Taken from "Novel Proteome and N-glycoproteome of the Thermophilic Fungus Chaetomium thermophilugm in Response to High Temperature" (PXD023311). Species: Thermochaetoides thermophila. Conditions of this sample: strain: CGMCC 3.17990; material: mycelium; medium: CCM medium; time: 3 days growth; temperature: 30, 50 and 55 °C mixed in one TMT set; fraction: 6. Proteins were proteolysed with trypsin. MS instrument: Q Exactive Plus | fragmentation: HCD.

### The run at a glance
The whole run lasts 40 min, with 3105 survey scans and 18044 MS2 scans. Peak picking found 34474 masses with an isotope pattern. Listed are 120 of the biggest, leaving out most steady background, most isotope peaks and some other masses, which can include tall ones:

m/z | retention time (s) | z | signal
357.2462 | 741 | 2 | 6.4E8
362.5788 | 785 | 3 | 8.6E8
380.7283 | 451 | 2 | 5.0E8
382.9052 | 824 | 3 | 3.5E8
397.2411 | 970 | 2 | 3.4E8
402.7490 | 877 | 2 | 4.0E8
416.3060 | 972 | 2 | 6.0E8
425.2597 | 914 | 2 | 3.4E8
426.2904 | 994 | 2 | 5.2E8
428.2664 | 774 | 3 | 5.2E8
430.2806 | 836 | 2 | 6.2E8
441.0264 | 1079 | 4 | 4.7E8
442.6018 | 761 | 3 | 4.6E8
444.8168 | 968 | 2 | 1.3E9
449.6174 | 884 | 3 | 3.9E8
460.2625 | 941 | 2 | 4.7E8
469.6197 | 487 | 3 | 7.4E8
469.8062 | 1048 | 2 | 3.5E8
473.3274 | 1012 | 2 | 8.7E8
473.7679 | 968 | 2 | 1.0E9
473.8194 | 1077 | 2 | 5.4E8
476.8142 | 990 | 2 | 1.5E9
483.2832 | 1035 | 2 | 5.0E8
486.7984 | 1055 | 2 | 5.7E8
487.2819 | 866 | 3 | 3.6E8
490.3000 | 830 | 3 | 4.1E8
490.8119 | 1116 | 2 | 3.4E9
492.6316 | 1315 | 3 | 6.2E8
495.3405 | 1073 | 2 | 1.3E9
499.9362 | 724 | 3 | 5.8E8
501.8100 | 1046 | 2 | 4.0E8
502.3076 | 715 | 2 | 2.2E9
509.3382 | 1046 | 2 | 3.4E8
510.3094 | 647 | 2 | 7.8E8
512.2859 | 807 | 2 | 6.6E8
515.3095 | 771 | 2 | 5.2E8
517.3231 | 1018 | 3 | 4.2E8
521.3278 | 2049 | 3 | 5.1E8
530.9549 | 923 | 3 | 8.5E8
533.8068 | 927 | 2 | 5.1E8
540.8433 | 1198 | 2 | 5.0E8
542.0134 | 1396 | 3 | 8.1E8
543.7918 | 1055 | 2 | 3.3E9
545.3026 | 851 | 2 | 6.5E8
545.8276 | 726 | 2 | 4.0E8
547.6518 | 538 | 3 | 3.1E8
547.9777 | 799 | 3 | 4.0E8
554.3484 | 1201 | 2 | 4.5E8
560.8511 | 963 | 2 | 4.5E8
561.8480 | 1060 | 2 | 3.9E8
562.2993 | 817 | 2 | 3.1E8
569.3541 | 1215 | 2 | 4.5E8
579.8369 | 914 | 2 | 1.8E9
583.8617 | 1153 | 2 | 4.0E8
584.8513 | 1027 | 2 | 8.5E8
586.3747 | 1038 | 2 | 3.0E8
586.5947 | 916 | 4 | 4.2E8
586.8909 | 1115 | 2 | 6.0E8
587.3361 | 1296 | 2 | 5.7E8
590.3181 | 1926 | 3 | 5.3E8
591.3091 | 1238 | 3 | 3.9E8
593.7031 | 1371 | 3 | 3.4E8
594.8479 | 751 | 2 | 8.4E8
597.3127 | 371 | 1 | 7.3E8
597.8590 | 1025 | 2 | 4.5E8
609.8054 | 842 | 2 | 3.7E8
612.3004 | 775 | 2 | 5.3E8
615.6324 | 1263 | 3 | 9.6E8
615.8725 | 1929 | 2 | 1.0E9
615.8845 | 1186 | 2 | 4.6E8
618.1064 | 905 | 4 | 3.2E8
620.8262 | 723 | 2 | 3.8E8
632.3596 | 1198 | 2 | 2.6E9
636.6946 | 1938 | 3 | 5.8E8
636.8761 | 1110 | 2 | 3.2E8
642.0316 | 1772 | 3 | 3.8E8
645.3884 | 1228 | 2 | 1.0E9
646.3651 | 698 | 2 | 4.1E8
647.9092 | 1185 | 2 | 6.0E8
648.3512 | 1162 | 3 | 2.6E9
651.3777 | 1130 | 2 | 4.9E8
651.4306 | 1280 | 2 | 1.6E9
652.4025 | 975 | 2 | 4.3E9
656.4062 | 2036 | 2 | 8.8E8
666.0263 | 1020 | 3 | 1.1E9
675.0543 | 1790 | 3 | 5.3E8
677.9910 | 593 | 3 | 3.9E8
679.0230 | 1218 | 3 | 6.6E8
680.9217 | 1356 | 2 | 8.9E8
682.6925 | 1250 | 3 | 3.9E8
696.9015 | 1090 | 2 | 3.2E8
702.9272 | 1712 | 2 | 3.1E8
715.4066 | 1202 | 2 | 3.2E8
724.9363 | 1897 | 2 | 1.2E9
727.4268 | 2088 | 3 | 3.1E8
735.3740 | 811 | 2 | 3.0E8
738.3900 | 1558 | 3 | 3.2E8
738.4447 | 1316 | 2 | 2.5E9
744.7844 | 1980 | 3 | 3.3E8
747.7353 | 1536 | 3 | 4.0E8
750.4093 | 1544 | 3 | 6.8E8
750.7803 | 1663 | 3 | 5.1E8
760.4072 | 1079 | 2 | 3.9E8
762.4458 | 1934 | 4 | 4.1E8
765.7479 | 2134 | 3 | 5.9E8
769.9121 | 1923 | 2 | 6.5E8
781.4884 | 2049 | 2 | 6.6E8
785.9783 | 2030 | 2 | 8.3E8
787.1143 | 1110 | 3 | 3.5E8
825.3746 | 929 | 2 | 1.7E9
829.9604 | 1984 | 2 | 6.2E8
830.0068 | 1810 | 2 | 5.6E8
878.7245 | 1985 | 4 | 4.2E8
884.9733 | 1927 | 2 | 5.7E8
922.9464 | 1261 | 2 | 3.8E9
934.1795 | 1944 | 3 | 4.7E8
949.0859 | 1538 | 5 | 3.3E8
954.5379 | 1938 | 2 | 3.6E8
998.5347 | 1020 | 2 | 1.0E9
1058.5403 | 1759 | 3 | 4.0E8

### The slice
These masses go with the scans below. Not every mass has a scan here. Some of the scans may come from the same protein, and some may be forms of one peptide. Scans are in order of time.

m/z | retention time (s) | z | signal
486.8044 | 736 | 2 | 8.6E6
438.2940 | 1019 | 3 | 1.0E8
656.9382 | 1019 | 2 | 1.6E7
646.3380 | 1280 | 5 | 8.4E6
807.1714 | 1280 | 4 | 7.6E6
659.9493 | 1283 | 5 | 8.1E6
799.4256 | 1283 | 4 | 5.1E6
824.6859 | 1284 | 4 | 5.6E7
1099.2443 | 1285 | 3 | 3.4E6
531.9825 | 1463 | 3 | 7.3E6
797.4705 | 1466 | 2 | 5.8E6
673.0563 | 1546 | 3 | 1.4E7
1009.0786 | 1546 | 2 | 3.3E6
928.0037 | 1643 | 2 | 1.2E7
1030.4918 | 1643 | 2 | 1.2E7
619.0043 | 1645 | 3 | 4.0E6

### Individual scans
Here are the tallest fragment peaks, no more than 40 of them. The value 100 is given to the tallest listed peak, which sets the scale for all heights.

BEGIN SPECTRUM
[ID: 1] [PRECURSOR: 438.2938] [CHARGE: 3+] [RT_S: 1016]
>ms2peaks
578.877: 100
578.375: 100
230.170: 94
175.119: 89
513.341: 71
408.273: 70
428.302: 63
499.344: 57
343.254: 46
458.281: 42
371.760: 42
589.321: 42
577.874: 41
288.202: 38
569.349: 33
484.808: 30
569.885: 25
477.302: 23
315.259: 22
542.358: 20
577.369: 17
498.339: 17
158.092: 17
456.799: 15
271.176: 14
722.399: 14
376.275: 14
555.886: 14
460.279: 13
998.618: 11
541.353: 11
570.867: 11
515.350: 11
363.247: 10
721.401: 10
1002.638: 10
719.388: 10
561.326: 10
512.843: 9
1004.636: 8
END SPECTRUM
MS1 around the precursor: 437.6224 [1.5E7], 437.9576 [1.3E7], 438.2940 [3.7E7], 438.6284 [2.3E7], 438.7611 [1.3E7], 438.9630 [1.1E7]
Labelled peaks: 158.092 is y1-NH3, 175.119 is y1, 230.170 is tag ion, 271.176 is y2-NH3, 288.202 is y2, 315.259 is a1, 343.254 is b1, 408.273 is b3^2, 428.302 is y5^2, 456.799 is b4^2, 458.281 is b2, 477.302 is y6-NH3^2, 498.339 is y4, 513.341 is b5^2, 569.885 is b6^2
Proposed peptides:
* (+229.16)-IDK(+229.16)PILR	secure

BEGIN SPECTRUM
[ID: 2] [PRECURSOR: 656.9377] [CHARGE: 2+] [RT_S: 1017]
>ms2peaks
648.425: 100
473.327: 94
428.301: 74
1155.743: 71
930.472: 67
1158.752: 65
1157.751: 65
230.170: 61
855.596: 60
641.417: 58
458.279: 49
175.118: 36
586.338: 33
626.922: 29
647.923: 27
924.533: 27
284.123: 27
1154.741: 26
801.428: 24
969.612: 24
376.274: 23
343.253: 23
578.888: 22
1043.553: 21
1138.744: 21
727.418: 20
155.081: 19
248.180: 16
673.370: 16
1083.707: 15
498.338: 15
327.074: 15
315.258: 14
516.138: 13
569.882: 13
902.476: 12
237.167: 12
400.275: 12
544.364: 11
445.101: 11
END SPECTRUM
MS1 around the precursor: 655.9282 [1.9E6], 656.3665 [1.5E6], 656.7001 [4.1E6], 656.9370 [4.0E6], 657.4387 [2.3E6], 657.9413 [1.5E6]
Same neutral mass as scan 1, in a different charge state and at about the same time. The peaks in common include that scan's b1, b2, b6^2, y1, y4 and y5^2.
Labelled peaks: 175.118 is y1, 230.170 is tag ion, 315.258 is a1, 343.253 is b1, 428.301 is y5^2, 458.279 is b2, 498.338 is y4, 569.882 is b6^2, 648.425 is parent-NH3^2, 855.596 is y5
Proposed peptides:
* (+229.16)-IDK(+229.16)PILR	probable

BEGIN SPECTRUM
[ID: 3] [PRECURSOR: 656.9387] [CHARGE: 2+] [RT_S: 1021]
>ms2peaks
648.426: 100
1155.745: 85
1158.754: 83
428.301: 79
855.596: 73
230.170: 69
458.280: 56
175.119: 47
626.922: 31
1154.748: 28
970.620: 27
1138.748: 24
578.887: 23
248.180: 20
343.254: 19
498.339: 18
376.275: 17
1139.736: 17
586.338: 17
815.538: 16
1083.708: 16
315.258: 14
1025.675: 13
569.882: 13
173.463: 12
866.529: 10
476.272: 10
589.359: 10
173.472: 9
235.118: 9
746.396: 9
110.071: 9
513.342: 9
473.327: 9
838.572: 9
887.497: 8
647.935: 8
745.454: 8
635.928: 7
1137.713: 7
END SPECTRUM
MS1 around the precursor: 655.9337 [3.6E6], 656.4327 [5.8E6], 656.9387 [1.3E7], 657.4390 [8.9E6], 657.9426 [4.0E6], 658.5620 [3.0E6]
Same precursor as scan 2 and at about the same time. The peaks in common include scan 2's b1, b2, b6^2, y1, y4, y5 and y5^2.
Labelled peaks: 175.119 is y1, 230.170 is tag ion, 315.258 is a1, 343.254 is b1, 428.301 is y5^2, 458.280 is b2, 498.339 is y4, 513.342 is b5^2, 569.882 is b6^2, 647.935 is parent-H2O^2, 648.426 is parent-NH3^2, 815.538 is b3, 838.572 is y5-NH3, 855.596 is y5, 970.620 is y6, 1025.675 is b5, 1138.748 is b6
Proposed peptides:
* (+229.16)-IDK(+229.16)PILR	probable

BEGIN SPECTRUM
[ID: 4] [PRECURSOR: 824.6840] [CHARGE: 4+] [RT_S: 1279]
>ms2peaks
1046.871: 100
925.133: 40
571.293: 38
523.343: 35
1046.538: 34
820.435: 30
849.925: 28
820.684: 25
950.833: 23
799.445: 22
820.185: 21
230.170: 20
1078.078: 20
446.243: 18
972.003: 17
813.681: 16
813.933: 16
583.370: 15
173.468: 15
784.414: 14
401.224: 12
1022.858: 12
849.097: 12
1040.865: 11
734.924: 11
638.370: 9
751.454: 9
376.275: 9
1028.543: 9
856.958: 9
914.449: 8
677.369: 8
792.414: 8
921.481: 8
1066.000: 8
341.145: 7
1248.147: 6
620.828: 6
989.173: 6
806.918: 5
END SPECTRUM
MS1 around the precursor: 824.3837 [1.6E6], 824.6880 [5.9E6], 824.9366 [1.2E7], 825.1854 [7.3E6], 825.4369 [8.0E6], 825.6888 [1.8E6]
Labelled peaks: 230.170 is tag ion, 341.145 is internal PQD, 376.275 is y1, 401.224 is b5^2, 446.243 is b2, 523.343 is y2, 571.293 is b8^2, 583.370 is y6^2, 620.828 is b9^2, 638.370 is y3, 677.369 is b10^2, 734.924 is y9^2, 751.454 is y4, 784.414 is b5-NH3, 792.414 is b12^2, 799.445 is y10^2, 820.185 is parent-H2O^4, 820.435 is parent-NH3^4, 820.684 is parent-NH3^4 iso1, 849.097 is b19^3, 849.925 is b13^2, 856.958 is y11^2, 914.449 is b14^2, 921.481 is y12^2, 925.133 is b21^3, 950.833 is y21^3, 972.003 is y13^2, 989.173 is y22^3, 1028.543 is y14^2, 1066.000 is b17^2, 1078.078 is y15^2, 1248.147 is y18^2
Proposed peptides:
* (+229.16)-TDAQRPQDVITEDESSEGK(+229.16)LDFK(+229.16)	secure

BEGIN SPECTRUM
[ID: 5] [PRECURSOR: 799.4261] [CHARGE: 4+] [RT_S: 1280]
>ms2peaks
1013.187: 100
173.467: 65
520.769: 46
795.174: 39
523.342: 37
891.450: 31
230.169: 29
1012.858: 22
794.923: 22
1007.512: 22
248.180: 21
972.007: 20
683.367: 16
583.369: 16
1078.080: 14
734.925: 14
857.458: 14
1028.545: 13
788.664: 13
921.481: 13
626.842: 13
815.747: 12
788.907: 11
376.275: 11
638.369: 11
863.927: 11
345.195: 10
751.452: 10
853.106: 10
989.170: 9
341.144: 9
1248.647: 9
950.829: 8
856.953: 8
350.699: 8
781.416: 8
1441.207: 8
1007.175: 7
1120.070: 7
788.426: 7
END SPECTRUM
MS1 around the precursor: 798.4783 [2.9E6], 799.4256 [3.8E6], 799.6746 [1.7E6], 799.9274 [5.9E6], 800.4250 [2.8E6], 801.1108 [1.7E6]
Compared with scan 4, this peptide measures about 101.03 Da lighter. The two peak together, so the shorter may have broken off the longer in the ion source. Shared peaks include scan 4's y6^2, y9^2, y11^2, y12^2, y13^2, y14^2, y15^2 and y21^3. Moved by the same mass, divided by the ion's charge: scan 4's b5^2 to 350.699 (b4^2 here), b8^2 to 520.769 (b7^2 here), b10^2 to 626.842 (b9^2 here), b14^2 to 863.927 (b13^2 here), b21^3 to 891.450 (b20^3 here).
Labelled peaks: 230.169 is tag ion, 341.144 is internal PQD, 345.195 is b1, 350.699 is b4^2, 376.275 is y1, 520.769 is b7^2, 523.342 is y2, 583.369 is y6^2, 626.842 is b9^2, 638.369 is y3, 683.367 is b4-NH3, 734.925 is y9^2, 751.452 is y4, 794.923 is parent-H2O^4, 795.174 is parent-NH3^4, 853.106 is b19^3, 856.953 is y11^2, 857.458 is y11^2 iso1, 863.927 is b13^2, 891.450 is b20^3, 921.481 is y12^2, 950.829 is y21^3, 972.007 is y13^2, 1028.545 is y14^2, 1078.080 is y15^2
Proposed peptides:
* (+229.16)-DAQRPQDVITEDESSEGK(+229.16)LDFK(+229.16)	secure

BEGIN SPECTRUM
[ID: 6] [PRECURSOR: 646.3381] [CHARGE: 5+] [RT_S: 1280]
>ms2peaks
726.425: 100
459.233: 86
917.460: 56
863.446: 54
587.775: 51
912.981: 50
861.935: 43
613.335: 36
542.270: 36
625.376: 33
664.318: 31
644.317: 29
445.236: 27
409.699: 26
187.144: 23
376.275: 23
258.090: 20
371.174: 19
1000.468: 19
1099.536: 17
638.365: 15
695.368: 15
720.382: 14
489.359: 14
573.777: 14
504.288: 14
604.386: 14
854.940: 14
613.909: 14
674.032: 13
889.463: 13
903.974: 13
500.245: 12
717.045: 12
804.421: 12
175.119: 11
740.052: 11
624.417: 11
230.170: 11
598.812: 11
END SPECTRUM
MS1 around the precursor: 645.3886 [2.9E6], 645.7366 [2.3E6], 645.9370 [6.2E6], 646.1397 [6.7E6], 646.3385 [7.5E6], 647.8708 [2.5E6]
Labelled peaks: 175.119 is y1, 230.170 is tag ion, 258.090 is internal C(+57.02)P, 371.174 is internal PC(+57.02)L, 409.699 is b5^2, 459.233 is b6^2, 500.245 is internal DLRD, 504.288 is b2, 587.775 is b8^2, 613.335 is y10^2, 644.317 is b9^2, 664.318 is b3, 720.382 is y12^2, 726.425 is y6, 854.940 is y15-NH3^2, 863.446 is y15^2, 889.463 is a6, 903.974 is y16-H2O^2, 912.981 is y16^2, 917.460 is b6
Proposed peptides:
* (+229.16)-HHC(+57.02)PGVPC(+57.02)LIVGTQVDLRDDPQVLNR via the M+3 peak	probable

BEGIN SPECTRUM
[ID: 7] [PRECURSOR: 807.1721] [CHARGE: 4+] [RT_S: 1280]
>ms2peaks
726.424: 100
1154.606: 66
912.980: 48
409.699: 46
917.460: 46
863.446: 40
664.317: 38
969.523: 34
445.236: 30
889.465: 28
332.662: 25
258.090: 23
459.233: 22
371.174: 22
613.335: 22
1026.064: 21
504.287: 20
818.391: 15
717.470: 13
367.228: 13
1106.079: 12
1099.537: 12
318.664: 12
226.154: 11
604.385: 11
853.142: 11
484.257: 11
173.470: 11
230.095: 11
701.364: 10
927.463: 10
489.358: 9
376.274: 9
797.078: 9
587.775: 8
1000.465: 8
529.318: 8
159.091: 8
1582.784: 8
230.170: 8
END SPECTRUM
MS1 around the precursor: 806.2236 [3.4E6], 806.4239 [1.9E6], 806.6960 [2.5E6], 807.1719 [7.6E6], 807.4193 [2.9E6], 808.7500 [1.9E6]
Labelled peaks: 230.095 is internal C(+57.02)P-CO, 230.170 is tag ion, 258.090 is internal C(+57.02)P, 332.662 is b3^2, 367.228 is b1, 371.174 is internal PC(+57.02)L, 409.699 is b5^2, 459.233 is b6^2, 484.257 is internal PC(+57.02)LI, 504.287 is b2, 587.775 is b8^2, 613.335 is y10^2, 664.317 is b3, 726.424 is y6, 818.391 is b5, 863.446 is y15^2, 889.465 is a6, 912.980 is y16^2, 917.460 is b6, 969.523 is y17^2, 1026.064 is y18^2, 1106.079 is y19^2, 1154.606 is y20^2
Proposed peptides:
* (+229.16)-HHC(+57.02)PGVPC(+57.02)LIVGTQVDLRDDPQVLNR via the M+1 peak	probable

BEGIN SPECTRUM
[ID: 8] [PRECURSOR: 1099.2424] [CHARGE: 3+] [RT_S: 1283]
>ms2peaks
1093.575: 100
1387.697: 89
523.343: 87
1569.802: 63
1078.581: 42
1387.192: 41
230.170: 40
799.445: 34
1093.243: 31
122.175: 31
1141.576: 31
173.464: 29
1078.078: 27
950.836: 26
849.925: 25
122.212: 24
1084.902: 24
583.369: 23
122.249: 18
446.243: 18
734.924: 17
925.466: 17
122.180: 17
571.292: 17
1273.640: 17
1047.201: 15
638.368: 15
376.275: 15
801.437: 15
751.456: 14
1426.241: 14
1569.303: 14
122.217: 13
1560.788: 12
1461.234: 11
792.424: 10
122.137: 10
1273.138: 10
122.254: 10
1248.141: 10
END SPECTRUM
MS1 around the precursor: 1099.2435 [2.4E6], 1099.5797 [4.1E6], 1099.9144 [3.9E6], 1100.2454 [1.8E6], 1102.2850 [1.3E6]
Same neutral mass as scan 4, in a different charge state and at about the same time. Shared peaks include that scan's y3, y4, y6^2, y9^2, y10^2, y15^2, y18^2 and y21^3.
Labelled peaks: 230.170 is tag ion, 376.275 is y1, 446.243 is b2, 523.343 is y2, 571.292 is b8^2, 583.369 is y6^2, 638.368 is y3, 734.924 is y9^2, 751.456 is y4, 799.445 is y10^2, 801.437 is b5, 849.925 is b13^2, 950.836 is y21^3, 1078.078 is y15^2, 1078.581 is y15^2 iso1, 1093.243 is parent-H2O^3, 1093.575 is parent-NH3^3, 1141.576 is b8, 1248.141 is y18^2, 1273.138 is b19^2, 1273.640 is b19^2 iso1, 1387.192 is b21^2, 1387.697 is b21^2 iso1
Proposed peptides:
* (+229.16)-TDAQRPQDVITEDESSEGK(+229.16)LDFK(+229.16)	secure

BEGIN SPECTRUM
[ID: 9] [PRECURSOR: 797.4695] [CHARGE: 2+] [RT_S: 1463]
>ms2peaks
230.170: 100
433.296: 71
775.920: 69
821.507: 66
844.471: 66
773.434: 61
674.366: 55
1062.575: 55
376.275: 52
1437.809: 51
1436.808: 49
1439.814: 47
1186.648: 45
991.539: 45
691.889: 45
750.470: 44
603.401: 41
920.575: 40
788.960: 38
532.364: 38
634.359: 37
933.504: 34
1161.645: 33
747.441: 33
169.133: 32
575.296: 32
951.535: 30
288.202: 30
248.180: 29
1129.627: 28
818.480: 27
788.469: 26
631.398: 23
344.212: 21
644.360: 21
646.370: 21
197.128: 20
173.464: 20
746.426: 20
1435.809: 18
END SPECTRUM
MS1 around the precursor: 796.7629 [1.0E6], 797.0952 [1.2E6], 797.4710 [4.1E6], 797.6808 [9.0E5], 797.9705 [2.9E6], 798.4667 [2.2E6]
Labelled peaks: 230.170 is tag ion, 344.212 is b1, 376.275 is y1, 433.296 is y2, 532.364 is y3, 575.296 is b4, 603.401 is y4, 646.370 is a5, 674.366 is b5, 750.470 is y5, 773.434 is b6, 788.469 is parent-H2O^2, 788.960 is parent-NH3^2, 821.507 is y6, 844.471 is b7, 920.575 is y7, 991.539 is b8, 1062.575 is b9, 1161.645 is b10
Proposed peptides:
* (+229.16)-NGSSVVAFAVGK(+229.16)	secure

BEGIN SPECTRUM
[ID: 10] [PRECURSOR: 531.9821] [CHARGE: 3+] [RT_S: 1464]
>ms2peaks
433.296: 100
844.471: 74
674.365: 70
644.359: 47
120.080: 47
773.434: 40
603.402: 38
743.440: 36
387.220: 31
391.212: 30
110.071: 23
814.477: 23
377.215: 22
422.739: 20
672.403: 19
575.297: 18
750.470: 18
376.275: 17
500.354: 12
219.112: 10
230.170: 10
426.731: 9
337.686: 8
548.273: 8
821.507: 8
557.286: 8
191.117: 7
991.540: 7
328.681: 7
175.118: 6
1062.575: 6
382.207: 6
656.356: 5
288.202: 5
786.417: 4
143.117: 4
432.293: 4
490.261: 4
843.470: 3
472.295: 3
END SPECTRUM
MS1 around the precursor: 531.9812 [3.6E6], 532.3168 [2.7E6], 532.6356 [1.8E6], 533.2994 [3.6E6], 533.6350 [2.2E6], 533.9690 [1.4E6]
The same neutral mass as scan 9, at another charge and at about the same time. Recurring here: scan 9's b7, b8, b9, y1, y2, y4, y5 and y6.
Labelled peaks: 120.080 is F immonium, 191.117 is internal AF-CO, 219.112 is internal AF, 230.170 is tag ion, 376.275 is y1, 433.296 is y2, 557.286 is b4-H2O, 575.297 is b4, 603.402 is y4, 656.356 is b5-H2O, 674.365 is b5, 750.470 is y5, 773.434 is b6, 821.507 is y6, 844.471 is b7, 991.540 is b8, 1062.575 is b9
Proposed peptides:
* (+229.16)-NGSSVVAFAVGK(+229.16)	secure
Looks chimeric with: (+229.16)-IWDHAAGDLIVR, charge 3, m/z 532.30; its peaks: 175.118 is y1, 500.354 is y4, 644.359 is b3, 672.403 is y6, 743.440 is y7, 814.477 is y8

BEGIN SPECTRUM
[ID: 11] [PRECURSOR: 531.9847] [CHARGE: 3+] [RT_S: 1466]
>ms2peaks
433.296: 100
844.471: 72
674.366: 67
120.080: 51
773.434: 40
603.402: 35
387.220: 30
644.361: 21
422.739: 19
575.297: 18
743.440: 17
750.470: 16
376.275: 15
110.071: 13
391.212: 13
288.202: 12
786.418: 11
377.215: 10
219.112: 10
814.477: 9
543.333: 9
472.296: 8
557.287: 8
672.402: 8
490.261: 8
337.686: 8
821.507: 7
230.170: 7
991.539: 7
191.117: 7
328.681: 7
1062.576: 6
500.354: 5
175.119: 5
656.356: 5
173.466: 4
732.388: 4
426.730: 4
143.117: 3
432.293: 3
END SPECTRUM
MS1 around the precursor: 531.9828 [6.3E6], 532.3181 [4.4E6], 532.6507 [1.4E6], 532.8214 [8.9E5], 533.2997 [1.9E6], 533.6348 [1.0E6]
Same precursor as scan 10 and at about the same time. Shared peaks include that scan's b7, b8, b9, y1, y2, y4, y5 and y6.
Labelled peaks: 120.080 is F immonium, 191.117 is internal AF-CO, 219.112 is internal AF, 230.170 is tag ion, 376.275 is y1, 433.296 is y2, 557.287 is b4-H2O, 575.297 is b4, 603.402 is y4, 656.356 is b5-H2O, 674.366 is b5, 750.470 is y5, 773.434 is b6, 821.507 is y6, 844.471 is b7, 991.539 is b8, 1062.576 is b9
Proposed peptides:
* (+229.16)-NGSSVVAFAVGK(+229.16)	secure
Looks chimeric with: (+229.16)-IWDHAAGDLIVR, charge 3, m/z 532.30; its peaks: 175.119 is y1, 500.354 is y4, 644.361 is b3, 672.402 is y6, 743.440 is y7, 814.477 is y8

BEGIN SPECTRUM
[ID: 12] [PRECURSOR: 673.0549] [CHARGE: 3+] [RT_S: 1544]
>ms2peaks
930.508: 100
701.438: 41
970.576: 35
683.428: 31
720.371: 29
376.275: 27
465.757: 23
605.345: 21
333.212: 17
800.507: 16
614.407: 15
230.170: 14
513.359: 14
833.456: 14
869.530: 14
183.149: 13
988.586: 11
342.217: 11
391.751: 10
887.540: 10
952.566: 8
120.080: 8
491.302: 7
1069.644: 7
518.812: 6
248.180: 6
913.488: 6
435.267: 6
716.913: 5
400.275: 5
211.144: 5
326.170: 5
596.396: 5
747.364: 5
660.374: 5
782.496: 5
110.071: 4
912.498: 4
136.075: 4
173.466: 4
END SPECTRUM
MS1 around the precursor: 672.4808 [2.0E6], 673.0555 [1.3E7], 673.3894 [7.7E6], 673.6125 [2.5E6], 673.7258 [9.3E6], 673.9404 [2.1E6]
Labelled peaks: 183.149 is internal PL-CO, 211.144 is internal PL, 230.170 is tag ion, 326.170 is internal PLD, 376.275 is y1, 400.275 is b2, 465.757 is y6^2, 491.302 is y2, 513.359 is b3, 596.396 is b4-H2O, 605.345 is y3, 614.407 is b4, 683.428 is b5-H2O, 701.438 is b5, 720.371 is y4, 782.496 is b6-H2O, 800.507 is b6, 833.456 is y5, 869.530 is b7-H2O, 887.540 is b7, 912.498 is y6-H2O, 913.488 is y6-NH3, 930.508 is y6, 970.576 is b8-H2O, 988.586 is b8, 1069.644 is b9-H2O
Proposed peptides:
* (+229.16)-GLITSVSTVPLDNDK(+229.16)	secure

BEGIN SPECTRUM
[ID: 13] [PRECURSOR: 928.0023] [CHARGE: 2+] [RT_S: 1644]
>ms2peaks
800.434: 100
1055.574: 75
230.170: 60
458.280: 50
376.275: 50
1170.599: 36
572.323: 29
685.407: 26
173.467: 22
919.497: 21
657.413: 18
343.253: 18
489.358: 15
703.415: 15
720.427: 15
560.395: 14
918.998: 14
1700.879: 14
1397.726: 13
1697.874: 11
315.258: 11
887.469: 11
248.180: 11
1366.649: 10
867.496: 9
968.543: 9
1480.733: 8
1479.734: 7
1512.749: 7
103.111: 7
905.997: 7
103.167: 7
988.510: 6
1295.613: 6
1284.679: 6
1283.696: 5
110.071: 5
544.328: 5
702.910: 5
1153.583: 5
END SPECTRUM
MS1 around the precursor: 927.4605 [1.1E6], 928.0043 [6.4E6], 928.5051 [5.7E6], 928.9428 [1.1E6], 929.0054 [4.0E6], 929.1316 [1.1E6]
Labelled peaks: 230.170 is tag ion, 315.258 is a1, 343.253 is b1, 376.275 is y1, 458.280 is b2, 489.358 is y2, 544.328 is a3, 560.395 is y3, 572.323 is b3, 657.413 is a4, 685.407 is b4, 720.427 is y4, 800.434 is b5, 867.496 is y5, 887.469 is b6, 918.998 is parent-H2O^2, 919.497 is parent-NH3^2, 968.543 is y6, 988.510 is b7, 1055.574 is y7, 1153.583 is y8-NH3, 1170.599 is y8, 1283.696 is y9, 1295.613 is b9, 1366.649 is b10, 1397.726 is y10, 1479.734 is b11, 1480.733 is b11 iso1, 1512.749 is y11
Proposed peptides:
* (+229.16)-LDNLN(+0.98)STFC(+57.02)AIK(+229.16)	secure

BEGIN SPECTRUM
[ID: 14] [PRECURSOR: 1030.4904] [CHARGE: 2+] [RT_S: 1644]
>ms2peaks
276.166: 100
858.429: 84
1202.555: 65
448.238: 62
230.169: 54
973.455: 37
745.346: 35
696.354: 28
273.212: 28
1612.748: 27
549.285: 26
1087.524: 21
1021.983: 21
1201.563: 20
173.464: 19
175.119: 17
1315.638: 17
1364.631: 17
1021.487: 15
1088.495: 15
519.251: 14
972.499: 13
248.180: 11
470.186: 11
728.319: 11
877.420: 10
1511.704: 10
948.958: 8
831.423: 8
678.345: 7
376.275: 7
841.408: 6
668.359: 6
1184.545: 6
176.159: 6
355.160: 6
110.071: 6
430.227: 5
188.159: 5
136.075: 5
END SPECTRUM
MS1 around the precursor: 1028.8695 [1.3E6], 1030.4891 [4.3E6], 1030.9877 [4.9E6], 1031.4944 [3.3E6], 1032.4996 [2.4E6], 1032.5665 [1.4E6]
Labelled peaks: no ion series assigned
Proposed peptides: unknown

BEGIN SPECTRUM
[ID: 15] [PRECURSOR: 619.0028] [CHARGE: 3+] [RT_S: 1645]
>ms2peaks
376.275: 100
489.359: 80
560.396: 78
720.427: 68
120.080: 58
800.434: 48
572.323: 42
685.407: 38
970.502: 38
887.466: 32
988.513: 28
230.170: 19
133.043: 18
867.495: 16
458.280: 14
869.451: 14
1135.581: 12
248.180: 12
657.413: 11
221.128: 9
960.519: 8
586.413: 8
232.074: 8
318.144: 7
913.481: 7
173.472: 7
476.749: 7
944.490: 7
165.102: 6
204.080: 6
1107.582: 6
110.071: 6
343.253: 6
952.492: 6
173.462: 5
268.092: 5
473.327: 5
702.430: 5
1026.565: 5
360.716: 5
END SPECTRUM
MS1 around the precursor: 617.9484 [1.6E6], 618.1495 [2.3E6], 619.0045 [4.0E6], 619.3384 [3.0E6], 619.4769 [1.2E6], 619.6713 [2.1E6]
Same neutral mass as scan 13, at another charge and at about the same time. The peaks in common include scan 13's b5, b6, b7, y1, y2, y3, y4 and y5.
Labelled peaks: 120.080 is F immonium, 133.043 is C(cam) immonium, 204.080 is internal C(+57.02)A-CO, 230.170 is tag ion, 232.074 is internal C(+57.02)A, 343.253 is b1, 360.716 is y4^2, 376.275 is y1, 458.280 is b2, 489.359 is y2, 560.396 is y3, 572.323 is b3, 657.413 is a4, 685.407 is b4, 720.427 is y4, 800.434 is b5, 867.495 is y5, 869.451 is b6-H2O, 887.466 is b6, 960.519 is a7, 970.502 is b7-H2O, 988.513 is b7, 1107.582 is a8, 1135.581 is b8
Proposed peptides:
* (+229.16)-LDNLN(+0.98)STFC(+57.02)AIK(+229.16)	secure

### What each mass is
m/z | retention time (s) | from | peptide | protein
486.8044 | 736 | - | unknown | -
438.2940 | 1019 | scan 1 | (+229.16)-IDK(+229.16)PILR | aspartyl aminopeptidase (G0SHL4)
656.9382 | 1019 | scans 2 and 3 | (+229.16)-IDK(+229.16)PILR | aspartyl aminopeptidase (G0SHL4)
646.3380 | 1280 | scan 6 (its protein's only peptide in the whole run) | (+229.16)-HHC(+57.02)PGVPC(+57.02)LIVGTQVDLRDDPQVLNR via the M+3 peak | Cell division control protein 42-like protein (G0SHG7) (rests on one peptide)
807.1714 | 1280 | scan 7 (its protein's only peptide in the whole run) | (+229.16)-HHC(+57.02)PGVPC(+57.02)LIVGTQVDLRDDPQVLNR via the M+1 peak | Cell division control protein 42-like protein (G0SHG7) (rests on one peptide)
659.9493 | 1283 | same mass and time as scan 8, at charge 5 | (+229.16)-TDAQRPQDVITEDESSEGK(+229.16)LDFK(+229.16) | Major facilitator superfamily (MFS) profile domain-containing protein (G0SAI7)
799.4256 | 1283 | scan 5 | (+229.16)-DAQRPQDVITEDESSEGK(+229.16)LDFK(+229.16) | Major facilitator superfamily (MFS) profile domain-containing protein (G0SAI7)
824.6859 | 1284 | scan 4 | (+229.16)-TDAQRPQDVITEDESSEGK(+229.16)LDFK(+229.16) | Major facilitator superfamily (MFS) profile domain-containing protein (G0SAI7)
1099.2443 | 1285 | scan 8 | (+229.16)-TDAQRPQDVITEDESSEGK(+229.16)LDFK(+229.16) | Major facilitator superfamily (MFS) profile domain-containing protein (G0SAI7)
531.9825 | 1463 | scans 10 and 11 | (+229.16)-NGSSVVAFAVGK(+229.16) | aspartyl aminopeptidase (G0SHL4)
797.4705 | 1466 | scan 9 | (+229.16)-NGSSVVAFAVGK(+229.16) | aspartyl aminopeptidase (G0SHL4)
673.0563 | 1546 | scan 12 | (+229.16)-GLITSVSTVPLDNDK(+229.16) | aspartyl aminopeptidase (G0SHL4)
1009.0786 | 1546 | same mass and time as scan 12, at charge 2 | (+229.16)-GLITSVSTVPLDNDK(+229.16) | aspartyl aminopeptidase (G0SHL4)
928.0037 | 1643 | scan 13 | (+229.16)-LDNLN(+0.98)STFC(+57.02)AIK(+229.16) | aspartyl aminopeptidase (G0SHL4)
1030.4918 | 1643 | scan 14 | unknown | -
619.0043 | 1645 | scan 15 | (+229.16)-LDNLN(+0.98)STFC(+57.02)AIK(+229.16) | aspartyl aminopeptidase (G0SHL4)

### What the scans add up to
- Scans 1, 2, 3, 9, 10, 11, 12, 13 and 15: 4 peptides of aspartyl aminopeptidase (CTHT_0070450, G0SHL4, Chaetomium thermophilum). These scans cover residues 60-71, 151-157 and 263-289 of its 484 residues.
- Scans 4, 5 and 8: 2 peptides of Major facilitator superfamily (MFS) profile domain-containing protein (CTHT_0042430, G0SAI7, Chaetomium thermophilum). These scans cover residues 28-50 of its 527 residues.